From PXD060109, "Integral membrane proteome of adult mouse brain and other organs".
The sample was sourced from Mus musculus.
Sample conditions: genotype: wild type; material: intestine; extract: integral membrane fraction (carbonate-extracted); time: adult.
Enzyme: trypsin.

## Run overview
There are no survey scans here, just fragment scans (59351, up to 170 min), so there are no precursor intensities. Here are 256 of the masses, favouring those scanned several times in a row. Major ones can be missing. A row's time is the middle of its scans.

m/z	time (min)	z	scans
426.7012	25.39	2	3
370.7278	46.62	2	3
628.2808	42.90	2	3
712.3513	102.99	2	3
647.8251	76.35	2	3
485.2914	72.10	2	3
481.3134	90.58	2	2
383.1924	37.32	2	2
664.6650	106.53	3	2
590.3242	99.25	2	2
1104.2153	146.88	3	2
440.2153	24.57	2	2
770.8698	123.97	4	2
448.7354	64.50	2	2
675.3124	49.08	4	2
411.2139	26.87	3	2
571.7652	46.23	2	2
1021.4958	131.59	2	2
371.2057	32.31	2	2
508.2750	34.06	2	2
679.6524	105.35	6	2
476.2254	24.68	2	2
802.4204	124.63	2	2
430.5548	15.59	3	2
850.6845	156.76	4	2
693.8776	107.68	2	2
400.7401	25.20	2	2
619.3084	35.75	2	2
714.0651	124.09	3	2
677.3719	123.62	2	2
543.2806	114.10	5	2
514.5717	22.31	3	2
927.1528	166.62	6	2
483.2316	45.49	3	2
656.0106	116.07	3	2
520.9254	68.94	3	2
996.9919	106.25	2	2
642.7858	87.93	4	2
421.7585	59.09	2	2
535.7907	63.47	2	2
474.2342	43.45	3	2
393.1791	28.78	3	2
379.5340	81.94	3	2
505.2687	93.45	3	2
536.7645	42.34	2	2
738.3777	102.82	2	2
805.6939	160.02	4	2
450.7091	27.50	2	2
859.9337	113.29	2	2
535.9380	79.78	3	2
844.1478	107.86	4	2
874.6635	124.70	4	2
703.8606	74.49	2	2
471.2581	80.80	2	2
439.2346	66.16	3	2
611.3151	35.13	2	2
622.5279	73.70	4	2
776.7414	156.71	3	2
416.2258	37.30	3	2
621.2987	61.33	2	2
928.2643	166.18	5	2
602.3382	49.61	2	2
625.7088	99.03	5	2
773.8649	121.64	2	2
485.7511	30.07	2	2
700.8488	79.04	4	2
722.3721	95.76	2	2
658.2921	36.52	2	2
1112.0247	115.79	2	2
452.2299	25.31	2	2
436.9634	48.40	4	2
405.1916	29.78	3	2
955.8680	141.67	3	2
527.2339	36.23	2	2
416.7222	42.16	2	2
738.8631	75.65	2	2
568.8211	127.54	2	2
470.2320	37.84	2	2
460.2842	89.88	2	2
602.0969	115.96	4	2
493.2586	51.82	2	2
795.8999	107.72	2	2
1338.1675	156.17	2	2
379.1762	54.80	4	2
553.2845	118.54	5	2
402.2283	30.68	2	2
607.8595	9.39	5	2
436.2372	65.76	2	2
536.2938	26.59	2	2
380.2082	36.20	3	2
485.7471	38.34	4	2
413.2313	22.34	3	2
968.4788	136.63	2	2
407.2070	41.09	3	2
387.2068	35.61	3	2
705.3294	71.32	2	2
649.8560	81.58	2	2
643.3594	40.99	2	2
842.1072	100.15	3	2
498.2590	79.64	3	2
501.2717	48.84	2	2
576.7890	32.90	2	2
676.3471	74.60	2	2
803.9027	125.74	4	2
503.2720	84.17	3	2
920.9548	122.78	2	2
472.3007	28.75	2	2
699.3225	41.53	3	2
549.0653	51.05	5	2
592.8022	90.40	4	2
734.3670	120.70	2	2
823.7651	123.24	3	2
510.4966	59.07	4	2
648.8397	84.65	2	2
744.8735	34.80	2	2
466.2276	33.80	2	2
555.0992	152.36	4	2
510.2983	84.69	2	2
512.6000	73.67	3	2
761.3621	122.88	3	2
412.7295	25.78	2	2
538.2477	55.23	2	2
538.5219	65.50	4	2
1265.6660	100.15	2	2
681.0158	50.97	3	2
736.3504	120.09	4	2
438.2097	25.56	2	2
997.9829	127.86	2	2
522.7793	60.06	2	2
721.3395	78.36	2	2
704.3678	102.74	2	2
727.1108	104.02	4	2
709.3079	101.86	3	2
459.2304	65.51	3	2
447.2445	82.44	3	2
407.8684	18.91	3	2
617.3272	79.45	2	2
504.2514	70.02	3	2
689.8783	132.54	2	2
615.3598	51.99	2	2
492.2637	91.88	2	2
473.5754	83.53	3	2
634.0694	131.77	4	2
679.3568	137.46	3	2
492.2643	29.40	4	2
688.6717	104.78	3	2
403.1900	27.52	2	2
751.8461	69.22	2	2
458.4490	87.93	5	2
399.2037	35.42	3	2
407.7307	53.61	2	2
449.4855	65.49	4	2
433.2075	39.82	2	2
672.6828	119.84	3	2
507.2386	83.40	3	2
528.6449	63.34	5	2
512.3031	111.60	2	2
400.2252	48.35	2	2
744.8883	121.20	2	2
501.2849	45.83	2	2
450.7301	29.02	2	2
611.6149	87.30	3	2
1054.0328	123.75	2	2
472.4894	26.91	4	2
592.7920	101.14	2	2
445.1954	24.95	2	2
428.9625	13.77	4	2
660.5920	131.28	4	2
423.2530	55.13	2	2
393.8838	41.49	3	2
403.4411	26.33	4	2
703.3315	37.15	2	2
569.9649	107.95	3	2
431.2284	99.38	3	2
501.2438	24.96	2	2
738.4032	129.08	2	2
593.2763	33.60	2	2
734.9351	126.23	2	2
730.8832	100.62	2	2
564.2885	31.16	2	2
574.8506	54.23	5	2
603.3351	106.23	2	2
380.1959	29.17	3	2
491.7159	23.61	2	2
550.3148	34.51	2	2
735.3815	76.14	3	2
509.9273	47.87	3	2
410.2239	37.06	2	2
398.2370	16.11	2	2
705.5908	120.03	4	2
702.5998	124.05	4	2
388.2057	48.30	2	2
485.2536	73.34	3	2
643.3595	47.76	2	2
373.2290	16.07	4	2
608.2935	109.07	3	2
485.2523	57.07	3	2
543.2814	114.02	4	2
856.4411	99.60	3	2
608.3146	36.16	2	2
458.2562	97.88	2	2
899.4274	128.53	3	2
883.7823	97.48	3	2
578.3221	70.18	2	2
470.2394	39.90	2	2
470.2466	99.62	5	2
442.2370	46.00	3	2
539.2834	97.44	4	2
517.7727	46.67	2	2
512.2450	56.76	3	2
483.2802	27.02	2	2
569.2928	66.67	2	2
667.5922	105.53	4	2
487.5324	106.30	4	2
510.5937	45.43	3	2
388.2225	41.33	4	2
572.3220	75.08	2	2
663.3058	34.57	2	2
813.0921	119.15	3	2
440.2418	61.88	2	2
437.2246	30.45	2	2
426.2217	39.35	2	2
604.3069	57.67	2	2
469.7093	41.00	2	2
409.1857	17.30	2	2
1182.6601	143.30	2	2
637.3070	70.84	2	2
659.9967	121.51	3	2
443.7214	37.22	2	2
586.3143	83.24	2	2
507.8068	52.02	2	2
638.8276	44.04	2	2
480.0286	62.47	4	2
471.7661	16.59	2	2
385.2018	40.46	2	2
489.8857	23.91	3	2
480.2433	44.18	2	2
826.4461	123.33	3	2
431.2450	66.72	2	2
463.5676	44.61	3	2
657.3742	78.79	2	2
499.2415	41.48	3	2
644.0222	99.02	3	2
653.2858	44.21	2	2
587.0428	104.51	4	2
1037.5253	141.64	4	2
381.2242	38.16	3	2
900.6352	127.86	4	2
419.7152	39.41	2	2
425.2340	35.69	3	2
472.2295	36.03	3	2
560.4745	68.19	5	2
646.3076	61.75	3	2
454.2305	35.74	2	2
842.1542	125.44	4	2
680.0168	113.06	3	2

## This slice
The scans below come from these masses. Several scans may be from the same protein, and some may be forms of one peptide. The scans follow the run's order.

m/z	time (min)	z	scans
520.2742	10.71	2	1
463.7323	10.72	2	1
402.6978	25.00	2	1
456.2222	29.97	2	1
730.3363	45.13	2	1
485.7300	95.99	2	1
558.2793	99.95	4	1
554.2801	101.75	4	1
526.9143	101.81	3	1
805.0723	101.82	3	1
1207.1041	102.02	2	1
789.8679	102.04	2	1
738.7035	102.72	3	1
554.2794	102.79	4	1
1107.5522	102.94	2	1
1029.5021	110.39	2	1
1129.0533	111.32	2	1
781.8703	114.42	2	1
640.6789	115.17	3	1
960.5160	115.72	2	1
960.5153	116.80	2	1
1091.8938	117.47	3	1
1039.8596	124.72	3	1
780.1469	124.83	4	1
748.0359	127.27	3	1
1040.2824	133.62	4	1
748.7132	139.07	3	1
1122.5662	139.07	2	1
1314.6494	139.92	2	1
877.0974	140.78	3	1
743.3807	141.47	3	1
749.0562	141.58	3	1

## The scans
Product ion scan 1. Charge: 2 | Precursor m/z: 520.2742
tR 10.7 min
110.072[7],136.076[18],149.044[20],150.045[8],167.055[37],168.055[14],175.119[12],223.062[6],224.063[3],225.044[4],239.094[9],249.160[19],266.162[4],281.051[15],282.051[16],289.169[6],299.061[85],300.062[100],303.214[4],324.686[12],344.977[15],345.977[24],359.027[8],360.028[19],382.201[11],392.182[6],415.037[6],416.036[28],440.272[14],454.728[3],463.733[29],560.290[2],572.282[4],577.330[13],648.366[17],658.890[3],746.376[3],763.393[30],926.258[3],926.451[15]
Identified fragments: imm(H) (110.072) | imm(Y) (136.076) | y1 (175.119) | a2 (249.160) | y4++ (289.169) | y2 (303.214) | y5++ (324.686) | y6++ (382.201) | b3 (392.182) | y3 (440.272) | y7-H2O++ (454.728) | y7++ (463.733) | y4 (577.330) | y5 (648.366) | y6-NH3 (746.376) | y6 (763.393) | y7 (926.451)
Rank 1: IYDAHHKR, 0.99

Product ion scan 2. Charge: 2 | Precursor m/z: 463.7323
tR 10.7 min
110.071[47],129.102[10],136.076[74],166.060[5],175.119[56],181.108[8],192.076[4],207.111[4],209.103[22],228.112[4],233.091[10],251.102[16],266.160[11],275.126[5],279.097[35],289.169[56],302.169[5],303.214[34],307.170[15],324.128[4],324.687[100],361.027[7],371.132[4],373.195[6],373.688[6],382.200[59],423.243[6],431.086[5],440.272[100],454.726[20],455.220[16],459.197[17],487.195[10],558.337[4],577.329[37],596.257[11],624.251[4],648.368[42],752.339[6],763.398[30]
Relative to scan 1, this peptide measures about 113.08 Da lighter. The peaks in common include scan 1's y2, y3, y4, y4++, y5, y5++, y6 and y6++. Moved by the same mass: scan 1's b3 to 279.097 (b2 here).
Identified fragments: imm(H) (110.071) | imm(Y) (136.076) | y1 (175.119) | int(AH-CO) (181.108) | int(AH) (209.103) | a2 (251.102) | int(HK) (266.160) | int(HH) (275.126) | b2 (279.097) | y4++ (289.169) | y2 (303.214) | int(DAH) (324.128) | y5++ (324.687) | y6-H2O++ (373.195) | y6-NH3++ (373.688) | y6++ (382.200) | y3-NH3 (423.243) | y3 (440.272) | parent-H2O++ (454.726) | parent-NH3++ (455.220) | a4 (459.197) | b4 (487.195) | y4 (577.329) | a5 (596.257) | b5 (624.251) | y5 (648.368) | b6 (752.339) | y6 (763.398)
Rank 1: YDAHHKR, 0.99

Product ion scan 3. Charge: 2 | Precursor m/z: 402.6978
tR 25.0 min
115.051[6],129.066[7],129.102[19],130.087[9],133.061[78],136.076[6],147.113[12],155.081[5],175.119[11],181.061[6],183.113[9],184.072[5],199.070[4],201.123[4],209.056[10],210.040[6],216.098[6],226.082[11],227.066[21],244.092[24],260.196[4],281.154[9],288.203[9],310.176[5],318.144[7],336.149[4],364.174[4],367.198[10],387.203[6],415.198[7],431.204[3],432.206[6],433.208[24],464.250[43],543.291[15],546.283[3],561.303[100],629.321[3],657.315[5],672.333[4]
Identified fragments: y1-H2O (129.102) | y1-NH3 (130.087) | imm(Y) (136.076) | y1 (147.113) | int(PG) (155.081) | a2 (216.098) | b2-H2O (226.082) | b2-NH3 (227.066) | b2 (244.092) | y5++ (281.154) | y2 (310.176) | int(PGY) (318.144) | y3 (367.198) | int(PPGY) (415.198) | y4 (464.250) | y5 (561.303) | y6-NH3 (672.333)
Rank 1: DQPPGYK, 0.98

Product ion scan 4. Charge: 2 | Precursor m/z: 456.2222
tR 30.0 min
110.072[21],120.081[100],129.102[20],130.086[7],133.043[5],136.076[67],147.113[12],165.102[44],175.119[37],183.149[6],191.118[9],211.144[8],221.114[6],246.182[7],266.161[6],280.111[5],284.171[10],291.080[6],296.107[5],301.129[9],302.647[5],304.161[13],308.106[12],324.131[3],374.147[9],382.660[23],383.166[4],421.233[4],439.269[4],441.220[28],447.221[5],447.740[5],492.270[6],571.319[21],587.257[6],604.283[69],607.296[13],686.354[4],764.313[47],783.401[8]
Identified fragments: imm(H) (110.072) | y1-H2O (129.102) | y1-NH3 (130.086) | imm(Y) (136.076) | y1 (147.113) | y2-H2O (266.161) | y2 (284.171) | int(DAH) (324.131) | b6++ (383.166) | y3 (421.233) | parent-H2O++ (447.221) | y4 (492.270) | y5 (607.296)
Rank 1: (fo)-IYDAHHK, 0.75

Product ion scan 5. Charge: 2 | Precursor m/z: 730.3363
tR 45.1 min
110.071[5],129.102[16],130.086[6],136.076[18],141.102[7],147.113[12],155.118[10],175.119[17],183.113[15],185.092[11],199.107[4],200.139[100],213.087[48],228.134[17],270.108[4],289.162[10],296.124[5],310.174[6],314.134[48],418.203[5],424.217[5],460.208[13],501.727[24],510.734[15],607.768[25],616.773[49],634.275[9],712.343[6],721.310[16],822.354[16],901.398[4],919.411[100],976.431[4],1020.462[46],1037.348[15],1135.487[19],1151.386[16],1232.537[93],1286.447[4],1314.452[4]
Identified fragments: y1 (175.119) | int(PD-CO) (185.092) | int(TP) (199.107) | a2 (200.139) | int(PD) (213.087) | b2 (228.134) | y2 (289.162) | int(PDT-H2O) (296.124) | int(PDT) (314.134) | y3 (418.203) | y8++ (460.208) | y9-H2O++ (501.727) | y9++ (510.734) | y11-H2O++ (607.768) | y11++ (616.773) | y5 (634.275) | y6 (721.310) | y7 (822.354) | y8-H2O (901.398) | y8 (919.411) | y9 (1020.462) | y10 (1135.487) | y11 (1232.537)
Rank 1: NIPDTPTSSEENR, 0.99

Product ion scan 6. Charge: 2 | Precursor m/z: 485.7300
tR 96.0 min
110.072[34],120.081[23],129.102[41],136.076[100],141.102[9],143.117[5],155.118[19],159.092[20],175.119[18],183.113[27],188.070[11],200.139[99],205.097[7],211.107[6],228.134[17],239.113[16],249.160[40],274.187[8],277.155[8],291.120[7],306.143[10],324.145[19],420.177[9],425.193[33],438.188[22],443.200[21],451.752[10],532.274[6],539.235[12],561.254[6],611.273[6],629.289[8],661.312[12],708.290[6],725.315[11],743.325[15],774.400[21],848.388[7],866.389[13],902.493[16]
Identified fragments: imm(H) (110.072) | imm(W) (159.092) | a2 (200.139) | y1 (205.097) | b2-NH3 (211.107) | b2 (228.134) | y2 (306.143) | y3-H2O (425.193) | int(NWH) (438.188) | y3 (443.200) | int(NWHT) (539.235) | y4-H2O (611.273) | y4 (629.289) | y5-H2O (725.315) | y5 (743.325)
Rank 1: NLNWHTW, 0.99

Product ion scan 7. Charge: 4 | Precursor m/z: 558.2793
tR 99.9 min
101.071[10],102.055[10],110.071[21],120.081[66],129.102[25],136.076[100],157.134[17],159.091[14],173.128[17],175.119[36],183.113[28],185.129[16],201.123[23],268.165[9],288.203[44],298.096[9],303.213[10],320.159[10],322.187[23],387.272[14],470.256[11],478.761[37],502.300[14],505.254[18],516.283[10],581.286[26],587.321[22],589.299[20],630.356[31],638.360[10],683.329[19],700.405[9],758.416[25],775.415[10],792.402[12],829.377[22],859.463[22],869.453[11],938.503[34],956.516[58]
Identified fragments: -
Rank 1: unassigned

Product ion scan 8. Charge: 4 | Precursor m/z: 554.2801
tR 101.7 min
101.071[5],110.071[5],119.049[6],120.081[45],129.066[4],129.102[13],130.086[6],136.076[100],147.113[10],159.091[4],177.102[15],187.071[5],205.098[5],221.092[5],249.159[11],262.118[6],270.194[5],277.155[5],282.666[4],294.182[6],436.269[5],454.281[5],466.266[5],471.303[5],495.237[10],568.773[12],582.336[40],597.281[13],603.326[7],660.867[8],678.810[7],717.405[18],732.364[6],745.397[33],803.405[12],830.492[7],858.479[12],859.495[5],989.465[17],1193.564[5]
Identified fragments: imm(Q) (101.071) | imm(H) (110.071) | imm(F) (120.081) | y1-H2O (129.102) | y1-NH3 (130.086) | imm(Y) (136.076) | y1 (147.113) | int(GF-CO) (177.102) | int(GE) (187.071) | int(GF) (205.098) | int(YG) (221.092) | int(GFG) (262.118) | b2 (270.194) | y2-NH3 (277.155) | b5-H2O++ (282.666) | y2 (294.182) | b4-H2O (436.269) | b4 (454.281) | y4 (466.266) | y9++ (495.237) | y10++ (568.773) | b5 (582.336) | y11++ (597.281) | y5 (603.326) | y12++ (678.810) | a6 (717.405) | y6 (732.364) | b6 (745.397) | y7 (803.405) | a7 (830.492) | b7 (858.479) | y9 (989.465) | y11 (1193.564)
Rank 1: RLPSQYLYGFGEAEHTAFK, 0.99

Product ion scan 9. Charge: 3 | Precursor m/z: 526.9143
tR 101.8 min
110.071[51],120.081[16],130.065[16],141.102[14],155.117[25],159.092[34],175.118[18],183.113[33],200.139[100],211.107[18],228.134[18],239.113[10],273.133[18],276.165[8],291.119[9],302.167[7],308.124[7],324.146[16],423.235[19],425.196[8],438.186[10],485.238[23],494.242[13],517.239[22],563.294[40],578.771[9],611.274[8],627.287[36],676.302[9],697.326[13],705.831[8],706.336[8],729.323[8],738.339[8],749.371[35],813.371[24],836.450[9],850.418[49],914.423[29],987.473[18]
Against scan 6, the neutral mass is about 608.28 Da heavier. The peaks in common include scan 6's b2. Shifted by that mass: scan 6's y1 to 813.371 (y6 here), y2 to 914.423 (y7 here).
Identified fragments: imm(H) (110.071) | imm(F) (120.081) | imm(W) (159.092) | y1 (175.118) | a2 (200.139) | b2-NH3 (211.107) | b2 (228.134) | int(HT) (239.113) | y2 (276.165) | int(WH) (324.146) | y3 (423.235) | int(NWH) (438.186) | y8-H2O++ (517.239) | y5-CH4SO (563.294) | int(WHTW) (611.274) | y5 (627.287) | y10++ (676.302) | y6-CH4SO (749.371) | y6 (813.371) | y7-CH4SO (850.418) | y7 (914.423) | y8-CH4SO (987.473)
Rank 1: NLNWHTWGM(ox)FTR, 0.99

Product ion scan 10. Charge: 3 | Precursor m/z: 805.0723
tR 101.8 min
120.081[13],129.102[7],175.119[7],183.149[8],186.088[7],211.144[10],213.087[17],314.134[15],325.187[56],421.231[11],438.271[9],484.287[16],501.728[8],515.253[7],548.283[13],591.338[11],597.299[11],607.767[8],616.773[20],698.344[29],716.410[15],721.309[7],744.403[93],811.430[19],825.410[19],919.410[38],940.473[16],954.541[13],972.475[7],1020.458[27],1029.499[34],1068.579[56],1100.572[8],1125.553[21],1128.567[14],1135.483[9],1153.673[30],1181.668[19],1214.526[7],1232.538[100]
Against scan 5, this peptide measures about 953.54 Da heavier. The peaks in common include that scan's y1, y6, y8, y9, y10, y11 and y11++. Shifted by that mass: that scan's b2 to 1181.668 (b10 here).
Identified fragments: y1 (175.119) | int(PL-CO) (183.149) | int(PL) (211.144) | int(PD) (213.087) | int(PDT) (314.134) | int(PLN) (325.187) | b7++ (421.231) | int(PLNI) (438.271) | y9-H2O++ (501.728) | b4 (548.283) | b10++ (591.338) | y11-H2O++ (607.767) | y11++ (616.773) | a6 (716.410) | y6 (721.309) | b6 (744.403) | y8 (919.410) | b8 (954.541) | y9 (1020.458) | b9 (1068.579) | y10 (1135.483) | a10 (1153.673) | b10 (1181.668) | y11-H2O (1214.526) | y11 (1232.538)
Rank 1: RYEVPVPLNIPDTPTSSEENR, 0.99

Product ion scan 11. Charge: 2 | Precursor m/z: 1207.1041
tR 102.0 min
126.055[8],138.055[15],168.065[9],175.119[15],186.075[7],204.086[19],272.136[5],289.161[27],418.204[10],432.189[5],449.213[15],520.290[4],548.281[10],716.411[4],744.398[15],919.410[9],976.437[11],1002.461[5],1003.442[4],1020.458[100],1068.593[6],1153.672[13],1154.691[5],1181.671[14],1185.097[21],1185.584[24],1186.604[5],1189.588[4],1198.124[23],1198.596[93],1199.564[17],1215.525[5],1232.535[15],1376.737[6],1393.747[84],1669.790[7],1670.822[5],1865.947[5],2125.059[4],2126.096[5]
Same neutral mass as scan 10, at another charge and at about the same time. Recurring here: scan 10's b4, b6, b9, b10, y1, y8, y9 and y11.
Identified fragments: y1 (175.119) | y2-NH3 (272.136) | y2 (289.161) | y3 (418.204) | b3-NH3 (432.189) | b3 (449.213) | a4 (520.290) | b4 (548.281) | a6 (716.411) | b6 (744.398) | y8 (919.410) | y9-H2O (1002.461) | y9-NH3 (1003.442) | y9 (1020.458) | b9 (1068.593) | a10 (1153.672) | b10 (1181.671) | parent-NH3++ (1198.596) | y11-NH3 (1215.525) | y11 (1232.535) | b12-NH3 (1376.737) | b12 (1393.747) | y15 (1669.790) | b19 (2125.059)
Rank 1: RYEVPVPLNIPDTPTSSEENR, 0.99

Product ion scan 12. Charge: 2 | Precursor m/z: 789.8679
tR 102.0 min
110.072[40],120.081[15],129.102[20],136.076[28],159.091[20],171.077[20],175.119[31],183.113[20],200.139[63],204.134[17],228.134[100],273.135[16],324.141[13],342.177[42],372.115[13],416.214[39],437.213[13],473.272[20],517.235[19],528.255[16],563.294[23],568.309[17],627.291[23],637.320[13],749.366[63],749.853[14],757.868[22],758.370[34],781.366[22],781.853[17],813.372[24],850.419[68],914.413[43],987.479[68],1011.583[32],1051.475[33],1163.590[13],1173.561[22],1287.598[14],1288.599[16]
Same neutral mass as scan 9, at another charge and at about the same time. Shared peaks include that scan's b2, y1, y5, y6 and y7.
Identified fragments: imm(H) (110.072) | imm(F) (120.081) | imm(W) (159.091) | y1 (175.119) | a2 (200.139) | b2 (228.134) | b3 (342.177) | y8-H2O++ (517.235) | b4 (528.255) | y5-CH4SO (563.294) | y5 (627.291) | parent-CH4SO++ (757.868) | parent-CH4SO++ iso1 (758.370) | y6 (813.372) | y7-CH4SO (850.419) | y7 (914.413) | y8-CH4SO (987.479) | y8 (1051.475) | y9-CH4SO (1173.561) | y10-CH4SO (1287.598) | y10-CH4SO iso1 (1288.599)
Rank 1: NLNWHTWGM(ox)FTR, 0.99

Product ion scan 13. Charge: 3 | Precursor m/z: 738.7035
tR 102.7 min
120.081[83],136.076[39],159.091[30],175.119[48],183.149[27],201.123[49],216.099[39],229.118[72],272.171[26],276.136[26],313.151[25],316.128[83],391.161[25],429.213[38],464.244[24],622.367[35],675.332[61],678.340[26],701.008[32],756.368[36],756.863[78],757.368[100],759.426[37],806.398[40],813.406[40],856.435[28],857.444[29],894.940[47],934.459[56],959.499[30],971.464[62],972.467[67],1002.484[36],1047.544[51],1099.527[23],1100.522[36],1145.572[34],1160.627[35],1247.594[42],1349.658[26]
Identified fragments: imm(F) (120.081) | imm(Y) (136.076) | y1 (175.119) | a2 (183.149) | int(PSQ) (313.151) | int(GFGE) (391.161) | y5 (622.367) | y12++ (675.332) | y18+++ (701.008) | y13++ (756.863) | y13++ iso1 (757.368) | y6 (759.426) | y14++ (813.406) | y15++ (894.940) | y8 (959.499) | y17++ (1002.484) | y10 (1145.572) | y12 (1349.658)
Rank 1: LPSQYLYGFGEAEHTAFKR, 0.99
Likely interfering peptide: WELLQQVDTSTR (2+, m/z 738.38): b2 (316.128) | b3 (429.213) | y4 (464.244) | y6 (678.340) | y7 (806.398) | y8 (934.459) | y9 (1047.544) | y10 (1160.627)

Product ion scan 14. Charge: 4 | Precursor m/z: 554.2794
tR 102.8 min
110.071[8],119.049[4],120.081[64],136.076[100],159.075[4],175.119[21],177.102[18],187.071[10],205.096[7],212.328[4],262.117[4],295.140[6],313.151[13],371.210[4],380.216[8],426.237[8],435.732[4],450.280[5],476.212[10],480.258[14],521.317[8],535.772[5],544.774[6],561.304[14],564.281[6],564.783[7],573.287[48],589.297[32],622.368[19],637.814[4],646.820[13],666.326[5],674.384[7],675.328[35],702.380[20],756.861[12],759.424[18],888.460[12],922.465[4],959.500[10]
Same neutral mass as scan 13, in a different charge state and at about the same time. Recurring here: scan 13's y1, y5, y6, y8, y12++ and y13++.
Identified fragments: imm(H) (110.071) | imm(F) (120.081) | imm(Y) (136.076) | int(GE-CO) (159.075) | y1 (175.119) | int(GF-CO) (177.102) | int(GE) (187.071) | int(GF) (205.096) | int(GFG) (262.117) | int(PSQ-H2O) (295.140) | int(PSQ) (313.151) | y6-H2O++ (371.210) | y6++ (380.216) | b4 (426.237) | y7-H2O++ (435.732) | y3 (450.280) | int(PSQY) (476.212) | y8++ (480.258) | y4 (521.317) | y9-H2O++ (535.772) | y9++ (544.774) | a5 (561.304) | y10-H2O++ (564.281) | y10-NH3++ (564.783) | y10++ (573.287) | b5 (589.297) | y5 (622.368) | y11-H2O++ (637.814) | y11++ (646.820) | y12-H2O++ (666.326) | a6 (674.384) | y12++ (675.328) | b6 (702.380) | y13++ (756.861) | y6 (759.424) | y7 (888.460) | b8 (922.465) | y8 (959.500)
Rank 1: LPSQYLYGFGEAEHTAFKR, 0.99

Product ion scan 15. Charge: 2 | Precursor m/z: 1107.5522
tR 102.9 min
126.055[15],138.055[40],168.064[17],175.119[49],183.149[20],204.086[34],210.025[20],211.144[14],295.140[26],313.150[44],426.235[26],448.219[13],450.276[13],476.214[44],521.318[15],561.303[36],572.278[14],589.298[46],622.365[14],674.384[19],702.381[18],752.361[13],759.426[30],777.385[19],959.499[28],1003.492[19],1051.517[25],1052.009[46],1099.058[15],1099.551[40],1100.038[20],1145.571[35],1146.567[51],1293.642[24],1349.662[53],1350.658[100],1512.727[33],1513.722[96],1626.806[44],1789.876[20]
The same neutral mass as scan 13, in a different charge state and at about the same time. Shared peaks include scan 13's y1, y5, y6, y8, y10 and y12.
Identified fragments: y1 (175.119) | a2 (183.149) | b2 (211.144) | int(PSQ-H2O) (295.140) | int(PSQ) (313.150) | b4 (426.235) | int(PSQY) (476.214) | y4 (521.318) | a5 (561.303) | b5 (589.298) | y5 (622.365) | a6 (674.384) | b6 (702.381) | int(PSQYLY) (752.361) | y6 (759.426) | y8 (959.499) | b9-H2O (1051.517) | y10 (1145.571) | y12 (1349.662) | y13 (1512.727)
Rank 1: LPSQYLYGFGEAEHTAFKR, 0.99

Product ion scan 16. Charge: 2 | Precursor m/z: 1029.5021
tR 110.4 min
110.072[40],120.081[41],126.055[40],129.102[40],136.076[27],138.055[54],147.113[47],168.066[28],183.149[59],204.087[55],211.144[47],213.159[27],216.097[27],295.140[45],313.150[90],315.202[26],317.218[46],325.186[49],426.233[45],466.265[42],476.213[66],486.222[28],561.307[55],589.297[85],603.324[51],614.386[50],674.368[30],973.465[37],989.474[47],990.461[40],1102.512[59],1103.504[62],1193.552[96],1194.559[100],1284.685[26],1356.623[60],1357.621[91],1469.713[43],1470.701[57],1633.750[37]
Compared with scan 14, this peptide measures about 156.10 Da lighter. Recurring here: scan 14's b4 and b5. Shifted by that mass: that scan's y5 to 466.265 (y4 here), y6 to 603.324 (y5 here).
Identified fragments: imm(H) (110.072) | imm(F) (120.081) | y1-H2O (129.102) | imm(Y) (136.076) | y1 (147.113) | a2 (183.149) | b2 (211.144) | int(PSQ-H2O) (295.140) | int(PSQ) (313.150) | b4 (426.233) | y4 (466.265) | int(PSQY) (476.213) | a5 (561.307) | b5 (589.297) | y5 (603.324) | y9 (989.474) | y11 (1193.552) | y11 iso1 (1194.559) | y12 (1356.623) | y12 iso1 (1357.621) | y13 (1469.713)
Rank 1: LPSQYLYGFGEAEHTAFK, 0.99

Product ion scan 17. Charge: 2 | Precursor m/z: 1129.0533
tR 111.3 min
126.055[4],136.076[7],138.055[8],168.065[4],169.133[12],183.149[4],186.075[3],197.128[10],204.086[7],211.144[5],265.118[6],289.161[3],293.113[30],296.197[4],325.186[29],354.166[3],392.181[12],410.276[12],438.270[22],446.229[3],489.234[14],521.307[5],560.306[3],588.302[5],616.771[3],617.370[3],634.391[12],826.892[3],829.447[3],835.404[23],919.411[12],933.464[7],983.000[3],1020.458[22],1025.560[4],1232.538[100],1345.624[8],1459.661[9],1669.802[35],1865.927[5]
Compared with scan 11, this peptide measures about 156.10 Da lighter. Shared peaks include that scan's y2, y8, y9, y11 and y15. Moved by the same mass: that scan's b3 to 293.113 (b2 here), b4 to 392.181 (b3 here), b6 to 588.302 (b5 here), b10 to 1025.560 (b9 here).
Identified fragments: imm(Y) (136.076) | int(VP-CO) (169.133) | int(PL-CO) (183.149) | int(VP) (197.128) | int(PL) (211.144) | a2 (265.118) | y2 (289.161) | b2 (293.113) | int(VPV) (296.197) | int(PLN) (325.186) | b3 (392.181) | int(PLNI) (438.270) | b4 (489.234) | int(PVPLN) (521.307) | a5 (560.306) | b5 (588.302) | y11++ (616.771) | int(PVPLNI) (634.391) | y15-NH3++ (826.892) | y15++ (835.404) | y8 (919.411) | y17++ (933.464) | y18++ (983.000) | y9 (1020.458) | b9 (1025.560) | y11 (1232.538) | y12 (1345.624) | y13 (1459.661) | y15 (1669.802) | y17 (1865.927)
Rank 1: YEVPVPLNIPDTPTSSEENR, 0.99

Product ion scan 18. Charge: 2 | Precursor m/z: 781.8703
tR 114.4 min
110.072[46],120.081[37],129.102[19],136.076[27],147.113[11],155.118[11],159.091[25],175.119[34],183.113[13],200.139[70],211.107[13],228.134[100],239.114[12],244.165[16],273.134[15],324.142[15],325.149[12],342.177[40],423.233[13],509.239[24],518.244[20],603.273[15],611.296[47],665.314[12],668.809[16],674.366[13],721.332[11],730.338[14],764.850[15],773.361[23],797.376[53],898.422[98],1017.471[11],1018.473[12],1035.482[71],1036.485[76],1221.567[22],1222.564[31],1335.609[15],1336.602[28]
Relative to scan 9, this peptide measures about 16.00 Da lighter. Shared peaks include that scan's b2, y1 and y3. Shifted by that mass: that scan's y5 to 611.296, y6 to 797.376, y7 to 898.422.
Identified fragments: imm(H) (110.072) | imm(F) (120.081) | imm(W) (159.091) | y1 (175.119) | a2 (200.139) | b2-NH3 (211.107) | b2 (228.134) | int(HT) (239.114) | b3-NH3 (325.149) | b3 (342.177) | y3 (423.233) | y8-H2O++ (509.239) | y8++ (518.244) | y5 (611.296) | b5 (665.314) | parent-NH3++ (773.361) | y6 (797.376) | y7 (898.422) | y8-H2O (1017.471) | y8-H2O iso1 (1018.473) | y8 (1035.482) | y8 iso1 (1036.485) | y9 (1221.567) | y9 iso1 (1222.564) | y10 (1335.609)
Rank 1: NLNWHTWGMFTR, 0.99

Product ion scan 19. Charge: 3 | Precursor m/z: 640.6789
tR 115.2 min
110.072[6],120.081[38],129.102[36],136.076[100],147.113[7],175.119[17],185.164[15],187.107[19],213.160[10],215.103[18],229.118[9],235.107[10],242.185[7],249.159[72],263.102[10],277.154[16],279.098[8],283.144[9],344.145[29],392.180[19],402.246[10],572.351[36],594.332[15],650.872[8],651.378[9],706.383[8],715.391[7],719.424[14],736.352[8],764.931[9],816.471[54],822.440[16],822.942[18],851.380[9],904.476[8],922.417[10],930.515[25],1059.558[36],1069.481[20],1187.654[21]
Identified fragments: imm(F) (120.081) | imm(Y) (136.076) | y1 (175.119) | int(DV-CO) (187.107) | int(DV) (215.103) | int(VE) (229.118) | int(IK) (242.185) | a2 (249.159) | b2 (277.154) | int(YD) (279.098) | int(DVE) (344.145) | b3 (392.180) | y3 (402.246) | y5 (572.351) | y10++ (594.332) | y11++ (650.872) | y11++ iso1 (651.378) | y12-H2O++ (706.383) | y12++ (715.391) | y6 (719.424) | y13++ (764.931) | y7 (816.471) | y14++ (822.440) | y14++ iso1 (822.942) | y8 (930.515) | y9 (1059.558) | y10 (1187.654)
Rank 1: LYDVEIKENPFGIQVR, 0.99

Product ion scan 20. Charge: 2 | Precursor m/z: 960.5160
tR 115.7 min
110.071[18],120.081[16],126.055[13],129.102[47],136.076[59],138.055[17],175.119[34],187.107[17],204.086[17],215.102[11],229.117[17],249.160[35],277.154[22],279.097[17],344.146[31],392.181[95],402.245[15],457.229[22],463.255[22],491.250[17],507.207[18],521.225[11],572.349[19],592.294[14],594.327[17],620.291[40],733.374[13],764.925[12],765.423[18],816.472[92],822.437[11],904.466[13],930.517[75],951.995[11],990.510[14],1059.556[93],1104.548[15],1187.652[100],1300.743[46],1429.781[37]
Same neutral mass as scan 19, in a different charge state. The peaks in common include scan 19's y5, y7, y8, y9, y10, y10++, y13++ and y14++.
Identified fragments: imm(F) (120.081) | imm(Y) (136.076) | y1 (175.119) | int(DV-CO) (187.107) | int(DV) (215.102) | int(VE) (229.117) | a2 (249.160) | b2 (277.154) | int(YD) (279.097) | int(DVE) (344.146) | b3 (392.181) | y3 (402.245) | int(DVEI) (457.229) | a4 (463.255) | b4 (491.250) | int(YDVE) (507.207) | y5 (572.349) | a5 (592.294) | y10++ (594.327) | b5 (620.291) | b6 (733.374) | y13++ (764.925) | y13++ iso1 (765.423) | y7 (816.472) | y14++ (822.437) | y8 (930.517) | parent-NH3++ (951.995) | b8 (990.510) | y9 (1059.556) | b9 (1104.548) | y10 (1187.652) | y11 (1300.743) | y12 (1429.781)
Rank 1: LYDVEIKENPFGIQVR, 0.99

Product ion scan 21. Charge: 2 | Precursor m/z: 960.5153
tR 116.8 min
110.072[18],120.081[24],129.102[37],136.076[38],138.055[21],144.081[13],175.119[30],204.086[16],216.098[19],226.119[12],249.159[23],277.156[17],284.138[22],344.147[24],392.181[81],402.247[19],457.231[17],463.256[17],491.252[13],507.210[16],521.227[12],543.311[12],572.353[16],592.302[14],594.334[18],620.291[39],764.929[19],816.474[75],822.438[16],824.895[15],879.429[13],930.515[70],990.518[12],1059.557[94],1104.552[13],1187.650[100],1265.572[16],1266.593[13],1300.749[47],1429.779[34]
Same neutral mass as scan 19, at another charge, but 2 min later. The peaks in common include that scan's y5, y7, y8, y9, y10, y10++, y13++ and y14++.
Identified fragments: imm(F) (120.081) | imm(Y) (136.076) | y1 (175.119) | a2 (249.159) | b2 (277.156) | int(DVE) (344.147) | b3 (392.181) | y3 (402.247) | int(DVEI) (457.231) | a4 (463.256) | b4 (491.252) | int(YDVE) (507.210) | y5 (572.353) | b10-H2O++ (592.302) | y10++ (594.334) | b5 (620.291) | y13++ (764.929) | y7 (816.474) | y14++ (822.438) | y8 (930.515) | b8 (990.518) | y9 (1059.557) | b9 (1104.552) | y10 (1187.650) | y11 (1300.749) | y12 (1429.779)
Rank 1: LYDVEIKENPFGIQVR, 0.99

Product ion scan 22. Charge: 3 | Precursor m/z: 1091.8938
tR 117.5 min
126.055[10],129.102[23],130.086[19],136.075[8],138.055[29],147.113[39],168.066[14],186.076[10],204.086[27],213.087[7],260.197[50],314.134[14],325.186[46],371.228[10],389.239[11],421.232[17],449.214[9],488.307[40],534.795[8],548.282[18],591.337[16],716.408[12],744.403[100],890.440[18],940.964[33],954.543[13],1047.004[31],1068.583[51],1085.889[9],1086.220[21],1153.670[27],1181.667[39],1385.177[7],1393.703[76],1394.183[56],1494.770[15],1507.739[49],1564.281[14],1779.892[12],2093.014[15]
Relative to scan 10, the neutral mass is about 860.46 Da heavier. Shared peaks include scan 10's b4, b6, b7++, b8, b9, b10 and b10++. Moved by the same mass, divided by the ion's charge: scan 10's y11 to 2093.014 (y18 here), y11++ to 1047.004 (y18++ here).
Identified fragments: y1-H2O (129.102) | y1-NH3 (130.086) | imm(Y) (136.075) | y1 (147.113) | int(PD) (213.087) | y2 (260.197) | int(PDT) (314.134) | int(PLN) (325.186) | y3-H2O (371.228) | y3 (389.239) | b7++ (421.232) | b3 (449.214) | y4 (488.307) | b9++ (534.795) | b4 (548.282) | b10++ (591.337) | a6 (716.408) | b6 (744.403) | y15++ (890.440) | y16++ (940.964) | b8 (954.543) | y18++ (1047.004) | b9 (1068.583) | parent-H2O+++ (1085.889) | parent-NH3+++ (1086.220) | a10 (1153.670) | b10 (1181.667) | b24-NH3++ (1385.177) | b26++ (1507.739) | b27++ (1564.281) | y18 (2093.014)
Rank 1: RYEVPVPLNIPDTPTSSEENRLYDVEIK, 0.99

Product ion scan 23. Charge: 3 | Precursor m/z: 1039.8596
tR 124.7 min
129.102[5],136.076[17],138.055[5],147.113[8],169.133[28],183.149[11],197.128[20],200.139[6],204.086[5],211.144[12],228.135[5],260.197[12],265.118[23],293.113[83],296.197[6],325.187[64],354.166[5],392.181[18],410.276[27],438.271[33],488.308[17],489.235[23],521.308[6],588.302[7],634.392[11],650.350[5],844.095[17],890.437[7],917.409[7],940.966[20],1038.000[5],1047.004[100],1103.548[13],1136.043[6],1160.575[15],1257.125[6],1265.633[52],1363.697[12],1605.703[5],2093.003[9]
Compared with scan 22, the neutral mass is about 156.10 Da lighter. The peaks in common include scan 22's y1, y2, y4, y15++, y16++, y18 and y18++. Moved by the same mass: scan 22's b3 to 293.113 (b2 here), b4 to 392.181 (b3 here), b6 to 588.302 (b5 here).
Identified fragments: y1-H2O (129.102) | imm(Y) (136.076) | y1 (147.113) | int(VP-CO) (169.133) | int(PL-CO) (183.149) | int(VP) (197.128) | int(LN-CO) (200.139) | int(PL) (211.144) | int(LN) (228.135) | y2 (260.197) | a2 (265.118) | b2 (293.113) | int(VPV) (296.197) | int(PLN) (325.187) | b3 (392.181) | int(PLNI) (438.271) | y4 (488.308) | b4 (489.235) | int(PVPLN) (521.308) | b5 (588.302) | int(PVPLNI) (634.392) | int(PLNIPD) (650.350) | y15++ (890.437) | y16++ (940.966) | y18-H2O++ (1038.000) | y18++ (1047.004) | y19++ (1103.548) | y20++ (1160.575) | y22-NH3++ (1257.125) | y22++ (1265.633) | y24++ (1363.697) | y18 (2093.003)
Rank 1: YEVPVPLNIPDTPTSSEENRLYDVEIK, 0.90

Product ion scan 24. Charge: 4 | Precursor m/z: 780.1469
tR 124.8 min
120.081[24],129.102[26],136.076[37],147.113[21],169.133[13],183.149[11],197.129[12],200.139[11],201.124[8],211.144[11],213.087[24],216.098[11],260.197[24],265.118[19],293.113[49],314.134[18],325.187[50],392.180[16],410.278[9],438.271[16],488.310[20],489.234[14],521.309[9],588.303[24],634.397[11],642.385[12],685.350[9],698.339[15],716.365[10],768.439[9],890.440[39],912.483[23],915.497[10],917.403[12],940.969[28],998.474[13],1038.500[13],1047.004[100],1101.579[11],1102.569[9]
The same neutral mass as scan 23, in a different charge state and at about the same time. Recurring here: that scan's b4, b5, y1, y2, y4, y15++, y16++ and y18++.
Identified fragments: y1-H2O (129.102) | imm(Y) (136.076) | y1 (147.113) | int(VP-CO) (169.133) | int(PL-CO) (183.149) | int(VP) (197.129) | int(PL) (211.144) | int(PD) (213.087) | y2 (260.197) | a2 (265.118) | b2 (293.113) | int(PDT) (314.134) | int(PLN) (325.187) | b3 (392.180) | int(PLNI) (438.271) | y4 (488.310) | b4 (489.234) | int(PVPLN) (521.309) | b5 (588.303) | b6 (685.350) | y18+++ (698.339) | y15++ (890.440) | b8 (912.483) | y16++ (940.969) | y17++ (998.474) | y18-NH3++ (1038.500) | y18++ (1047.004)
Rank 1: YEVPVPLNIPDTPTSSEENRLYDVEIK, 0.99

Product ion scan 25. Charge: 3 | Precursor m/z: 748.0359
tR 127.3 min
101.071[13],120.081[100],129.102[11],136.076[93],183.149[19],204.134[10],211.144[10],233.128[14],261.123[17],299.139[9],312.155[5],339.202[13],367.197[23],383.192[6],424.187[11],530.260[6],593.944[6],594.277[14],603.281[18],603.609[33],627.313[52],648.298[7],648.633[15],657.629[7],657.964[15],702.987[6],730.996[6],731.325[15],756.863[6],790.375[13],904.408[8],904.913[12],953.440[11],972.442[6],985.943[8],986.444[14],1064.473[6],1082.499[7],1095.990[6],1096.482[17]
Identified fragments: imm(Q) (101.071) | imm(F) (120.081) | imm(Y) (136.076) | a2 (183.149) | b2 (211.144) | y13++ (756.863)
Rank 1: LPS(fo)QYLYGFGEAEHTAFKR, 0.30

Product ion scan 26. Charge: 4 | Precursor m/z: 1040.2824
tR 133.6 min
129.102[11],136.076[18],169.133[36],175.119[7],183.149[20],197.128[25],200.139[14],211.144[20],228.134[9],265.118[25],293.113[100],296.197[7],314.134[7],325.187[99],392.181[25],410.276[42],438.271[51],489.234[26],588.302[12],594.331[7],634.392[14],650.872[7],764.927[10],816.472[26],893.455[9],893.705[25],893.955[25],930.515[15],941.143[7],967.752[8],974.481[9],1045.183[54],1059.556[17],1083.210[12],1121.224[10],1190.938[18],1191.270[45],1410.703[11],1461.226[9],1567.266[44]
Compared with scan 24, this peptide measures about 1040.54 Da heavier. Recurring here: that scan's b2, b3, b4 and b5. Moved by the same mass, divided by the ion's charge: scan 24's y15++ to 1410.703 (y24++ here), y16++ to 1461.226 (y25++ here), y18++ to 1567.266 (y27++ here), y18+++ to 1045.183 (y27+++ here).
Identified fragments: imm(Y) (136.076) | int(VP-CO) (169.133) | y1 (175.119) | int(PL-CO) (183.149) | int(VP) (197.128) | int(LN-CO) (200.139) | int(PL) (211.144) | int(LN) (228.134) | a2 (265.118) | b2 (293.113) | int(VPV) (296.197) | int(PDT) (314.134) | int(PLN) (325.187) | b3 (392.181) | int(PLNI) (438.271) | b4 (489.234) | b5 (588.302) | y10++ (594.331) | int(PVPLNI) (634.392) | y11++ (650.872) | y13++ (764.927) | y7 (816.472) | y8 (930.515) | y27+++ (1045.183) | y9 (1059.556) | y31+++ (1190.938) | y31+++ iso1 (1191.270) | y24++ (1410.703) | y25++ (1461.226) | y27++ (1567.266)
Rank 1: YEVPVPLNIPDTPTSSEENRLYDVEIKENPFGIQVR, 0.90

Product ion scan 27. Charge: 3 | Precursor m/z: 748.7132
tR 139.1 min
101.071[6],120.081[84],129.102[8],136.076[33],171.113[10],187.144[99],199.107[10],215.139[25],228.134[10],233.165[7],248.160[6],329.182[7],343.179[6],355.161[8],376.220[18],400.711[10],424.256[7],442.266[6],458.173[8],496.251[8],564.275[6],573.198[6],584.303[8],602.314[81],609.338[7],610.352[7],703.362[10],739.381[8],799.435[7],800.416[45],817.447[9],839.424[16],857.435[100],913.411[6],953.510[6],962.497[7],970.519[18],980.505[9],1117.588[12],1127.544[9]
Identified fragments: imm(F) (120.081) | y1-H2O (129.102) | imm(Y) (136.076) | int(IG) (171.113) | a2 (187.144) | int(PT) (199.107) | b2 (215.139) | int(IGG) (228.134) | y2 (248.160) | b4 (329.182) | y7-H2O++ (343.179) | int(PEGA) (355.161) | y4 (376.220) | y8++ (400.711) | b5-H2O (424.256) | b5 (442.266) | int(FYM(ox)) (458.173) | int(DFYM(ox)) (573.198) | y6-H2O (584.303) | y6 (602.314) | y7 (703.362) | b8-H2O (799.435) | y8 (800.416) | b8 (817.447) | y9-H2O (839.424) | y9 (857.435) | b9-H2O (962.497) | y10 (970.519) | b9 (980.505) | y11 (1117.588) | b10 (1127.544)
Rank 1: TIGGILDFYM(ox)FLGPTPEGATK, 0.99

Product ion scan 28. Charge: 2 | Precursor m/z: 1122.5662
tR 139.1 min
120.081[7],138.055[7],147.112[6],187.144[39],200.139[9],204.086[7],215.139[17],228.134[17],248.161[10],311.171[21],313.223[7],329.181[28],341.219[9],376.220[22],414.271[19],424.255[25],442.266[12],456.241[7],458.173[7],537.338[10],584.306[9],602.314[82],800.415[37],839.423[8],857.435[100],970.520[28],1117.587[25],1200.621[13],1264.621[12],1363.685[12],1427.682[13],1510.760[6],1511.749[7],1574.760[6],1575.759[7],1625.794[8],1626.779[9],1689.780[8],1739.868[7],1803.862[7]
The same neutral mass as scan 27, in a different charge state and at about the same time. Recurring here: that scan's b5, y2, y4, y6, y8, y9, y10 and y11.
Identified fragments: imm(F) (120.081) | y1 (147.112) | a2 (187.144) | b2 (215.139) | int(IGG) (228.134) | y2 (248.161) | b4-H2O (311.171) | b4 (329.181) | int(IGGI) (341.219) | y4 (376.220) | a5 (414.271) | b5-H2O (424.255) | b5 (442.266) | int(FYM(ox)) (458.173) | b6-H2O (537.338) | y6-H2O (584.306) | y6 (602.314) | y8 (800.415) | y9-H2O (839.423) | y9 (857.435) | y10 (970.520) | y11 (1117.587) | y12-CH4SO (1200.621) | y12 (1264.621) | y13-CH4SO (1363.685) | y13 (1427.682) | y14-CH4SO (1510.760) | y14 (1574.760) | y14 iso1 (1575.759) | y15 (1689.780) | b16 (1739.868)
Rank 1: TIGGILDFYM(ox)FLGPTPEGATK, 0.99

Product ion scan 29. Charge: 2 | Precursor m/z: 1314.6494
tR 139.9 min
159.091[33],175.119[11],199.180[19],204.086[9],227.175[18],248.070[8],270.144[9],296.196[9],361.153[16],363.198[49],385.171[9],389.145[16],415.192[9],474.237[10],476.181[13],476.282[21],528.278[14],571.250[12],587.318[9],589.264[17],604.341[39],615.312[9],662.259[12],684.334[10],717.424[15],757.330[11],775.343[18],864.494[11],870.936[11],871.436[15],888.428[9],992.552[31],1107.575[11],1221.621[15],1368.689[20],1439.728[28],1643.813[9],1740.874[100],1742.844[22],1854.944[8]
Identified fragments: imm(W) (159.091) | y1 (175.119) | a2 (199.180) | b2 (227.175) | int(SC(cam)) (248.070) | int(SC(cam)L) (361.153) | y3 (363.198) | int(WDS) (389.145) | int(DSC(cam)L) (476.181) | y4 (476.282) | b4 (528.278) | y5-NH3 (587.318) | y5 (604.341) | b5 (615.312) | y6 (717.424) | b6-H2O (757.330) | b6 (775.343) | y7 (864.494) | y15++ (870.936) | y15++ iso1 (871.436) | b7 (888.428) | y8 (992.552) | y9 (1107.575) | y10 (1221.621) | y11 (1368.689) | y12 (1439.728) | y14 (1643.813) | y15 (1740.874)
Rank 1: LIWDSC(cam)LPGFAFNDQFIQISTR, 0.99

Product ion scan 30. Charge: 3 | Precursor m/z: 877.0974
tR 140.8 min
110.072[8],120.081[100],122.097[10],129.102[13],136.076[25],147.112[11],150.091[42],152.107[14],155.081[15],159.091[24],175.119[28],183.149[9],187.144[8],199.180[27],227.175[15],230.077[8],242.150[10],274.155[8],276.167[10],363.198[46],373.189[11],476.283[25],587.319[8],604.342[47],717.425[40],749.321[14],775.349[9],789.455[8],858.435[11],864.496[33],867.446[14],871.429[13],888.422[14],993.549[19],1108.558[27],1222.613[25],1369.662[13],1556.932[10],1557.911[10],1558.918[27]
Relative to scan 29, this peptide measures about 0.99 Da heavier. Recurring here: scan 29's b6, b7, y1, y3, y4, y5, y6 and y7. Moved by the same mass, divided by the ion's charge: that scan's y8 to 993.549, y9 to 1108.558, y10 to 1222.613, y11 to 1369.662, y15++ to 871.429.
Identified fragments: imm(F) (120.081) | int(PG) (155.081) | imm(W) (159.091) | y1 (175.119) | a2 (199.180) | b2 (227.175) | int(ND) (230.077) | int(IQ) (242.150) | y2 (276.167) | y3 (363.198) | int(PGFA) (373.189) | y4 (476.283) | y5-NH3 (587.319) | y5 (604.342) | y6 (717.425) | b6 (775.349) | y7 (864.496) | y15++ (871.429) | b7 (888.422) | y8 (993.549) | y9 (1108.558) | y10 (1222.613) | y11 (1369.662)
Rank 1: LIWDSC(cam)LPGFAFNDQ(deam)FIQISTR, 0.98

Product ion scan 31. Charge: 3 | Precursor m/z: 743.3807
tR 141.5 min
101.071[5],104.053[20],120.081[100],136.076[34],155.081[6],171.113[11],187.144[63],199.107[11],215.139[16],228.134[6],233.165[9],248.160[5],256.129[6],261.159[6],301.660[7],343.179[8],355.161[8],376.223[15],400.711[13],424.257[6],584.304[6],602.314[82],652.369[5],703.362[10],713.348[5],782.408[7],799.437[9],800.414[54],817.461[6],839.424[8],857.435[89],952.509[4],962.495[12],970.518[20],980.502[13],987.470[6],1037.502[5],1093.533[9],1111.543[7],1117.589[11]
Relative to scan 27, this peptide measures about 16.00 Da lighter. Shared peaks include scan 27's y4, y6, y7, y8, y8++, y9, y10 and y11. Moved by the same mass: that scan's b10 to 1111.543.
Identified fragments: imm(M) (104.053) | imm(F) (120.081) | imm(Y) (136.076) | int(GP) (155.081) | int(IG) (171.113) | a2 (187.144) | int(PT) (199.107) | b2 (215.139) | int(IGG) (228.134) | int(FL-CO) (233.165) | y2 (248.160) | int(GPT) (256.129) | int(FL) (261.159) | y6++ (301.660) | y7-H2O++ (343.179) | int(PEGA) (355.161) | y4 (376.223) | y8++ (400.711) | b5-H2O (424.257) | y6-H2O (584.304) | y6 (602.314) | b7-H2O (652.369) | y7 (703.362) | y8-H2O (782.408) | b8-H2O (799.437) | y8 (800.414) | y9-H2O (839.424) | y9 (857.435) | y10-H2O (952.509) | b9-H2O (962.495) | y10 (970.518) | b9 (980.502) | b10-H2O (1093.533) | b10 (1111.543) | y11 (1117.589)
Rank 1: TIGGILDFYMFLGPTPEGATK, 0.99

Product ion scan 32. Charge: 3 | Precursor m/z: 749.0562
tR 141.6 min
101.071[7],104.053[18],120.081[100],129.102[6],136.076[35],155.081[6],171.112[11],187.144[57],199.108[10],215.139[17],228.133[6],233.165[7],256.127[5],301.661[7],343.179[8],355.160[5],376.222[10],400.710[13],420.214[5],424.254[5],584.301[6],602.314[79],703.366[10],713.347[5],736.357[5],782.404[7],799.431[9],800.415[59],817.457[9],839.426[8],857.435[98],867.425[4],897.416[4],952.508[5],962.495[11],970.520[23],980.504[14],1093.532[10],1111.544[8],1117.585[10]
Identified fragments: imm(M) (104.053) | imm(F) (120.081) | y1-H2O (129.102) | imm(Y) (136.076) | int(GP) (155.081) | int(IG) (171.112) | a2 (187.144) | int(PT) (199.108) | b2 (215.139) | int(IGG) (228.133) | int(GPT) (256.127) | y6++ (301.661) | y7-H2O++ (343.179) | int(PEGA) (355.160) | y4 (376.222) | y8++ (400.710) | y9-H2O++ (420.214) | b5-H2O (424.254) | y6-H2O (584.301) | y6 (602.314) | y7 (703.366) | y8-H2O (782.404) | b8-H2O (799.431) | y8 (800.415) | y9-H2O (839.426) | y9 (857.435) | y10-H2O (952.508) | b9-H2O (962.495) | y10 (970.520) | b9 (980.504) | y11 (1117.585)
Rank 1: TIGGILDFYM(ox)FLGPTPEGATK picked at isotope +1, 0.90

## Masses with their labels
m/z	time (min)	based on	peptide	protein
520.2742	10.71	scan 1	IYDAHHKR	Sis
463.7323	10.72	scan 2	YDAHHKR	Sis
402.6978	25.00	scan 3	DQPPGYK	Sis
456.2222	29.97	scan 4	(fo)-IYDAHHK (uncertain)	Sis, if the peptide is right
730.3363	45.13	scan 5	NIPDTPTSSEENR	Sis
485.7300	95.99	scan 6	NLNWHTW	Sis
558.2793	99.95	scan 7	unlabelled	-
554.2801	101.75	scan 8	RLPSQYLYGFGEAEHTAFK	Sis
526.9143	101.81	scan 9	NLNWHTWGM(ox)FTR	Sis
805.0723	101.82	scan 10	RYEVPVPLNIPDTPTSSEENR	Sis
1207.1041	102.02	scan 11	RYEVPVPLNIPDTPTSSEENR	Sis
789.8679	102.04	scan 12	NLNWHTWGM(ox)FTR	Sis
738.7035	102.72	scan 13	LPSQYLYGFGEAEHTAFKR	Sis
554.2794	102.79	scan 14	LPSQYLYGFGEAEHTAFKR	Sis
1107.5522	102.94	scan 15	LPSQYLYGFGEAEHTAFKR	Sis
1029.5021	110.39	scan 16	LPSQYLYGFGEAEHTAFK	Sis
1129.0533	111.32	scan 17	YEVPVPLNIPDTPTSSEENR	Sis
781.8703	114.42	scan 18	NLNWHTWGMFTR	Sis
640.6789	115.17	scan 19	LYDVEIKENPFGIQVR	Sis
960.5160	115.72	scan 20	LYDVEIKENPFGIQVR	Sis
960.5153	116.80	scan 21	LYDVEIKENPFGIQVR	Sis
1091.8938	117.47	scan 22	RYEVPVPLNIPDTPTSSEENRLYDVEIK	Sis
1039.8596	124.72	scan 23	YEVPVPLNIPDTPTSSEENRLYDVEIK	Sis
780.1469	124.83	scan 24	YEVPVPLNIPDTPTSSEENRLYDVEIK	Sis
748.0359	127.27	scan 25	LPS(fo)QYLYGFGEAEHTAFKR (only a guess)	Sis, if the peptide is right
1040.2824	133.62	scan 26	YEVPVPLNIPDTPTSSEENRLYDVEIKENPFGIQVR	Sis
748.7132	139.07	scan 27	TIGGILDFYM(ox)FLGPTPEGATK	Sis
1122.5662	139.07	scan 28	TIGGILDFYM(ox)FLGPTPEGATK	Sis
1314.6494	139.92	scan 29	LIWDSC(cam)LPGFAFNDQFIQISTR	Sis
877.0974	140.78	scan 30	LIWDSC(cam)LPGFAFNDQ(deam)FIQISTR	Sis
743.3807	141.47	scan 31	TIGGILDFYMFLGPTPEGATK	Sis
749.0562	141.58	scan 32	TIGGILDFYM(ox)FLGPTPEGATK picked at isotope +1	Sis

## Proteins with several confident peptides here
- Scans 1, 2, 3, 5, 6, 8, 9, 10, 11, 12, 13, 14, 15, 16, 17, 18, 19, 20, 21, 22, 23, 24, 26, 27, 28, 29, 30, 31 and 32: 17 peptides of Sucrase-isomaltase, intestinal (Sis, F8VQM5). These scans cover residues 1025-1068, 1075-1134 and 1178-1198 of its 1818 residues. Scans 4 and 25 may belong here too.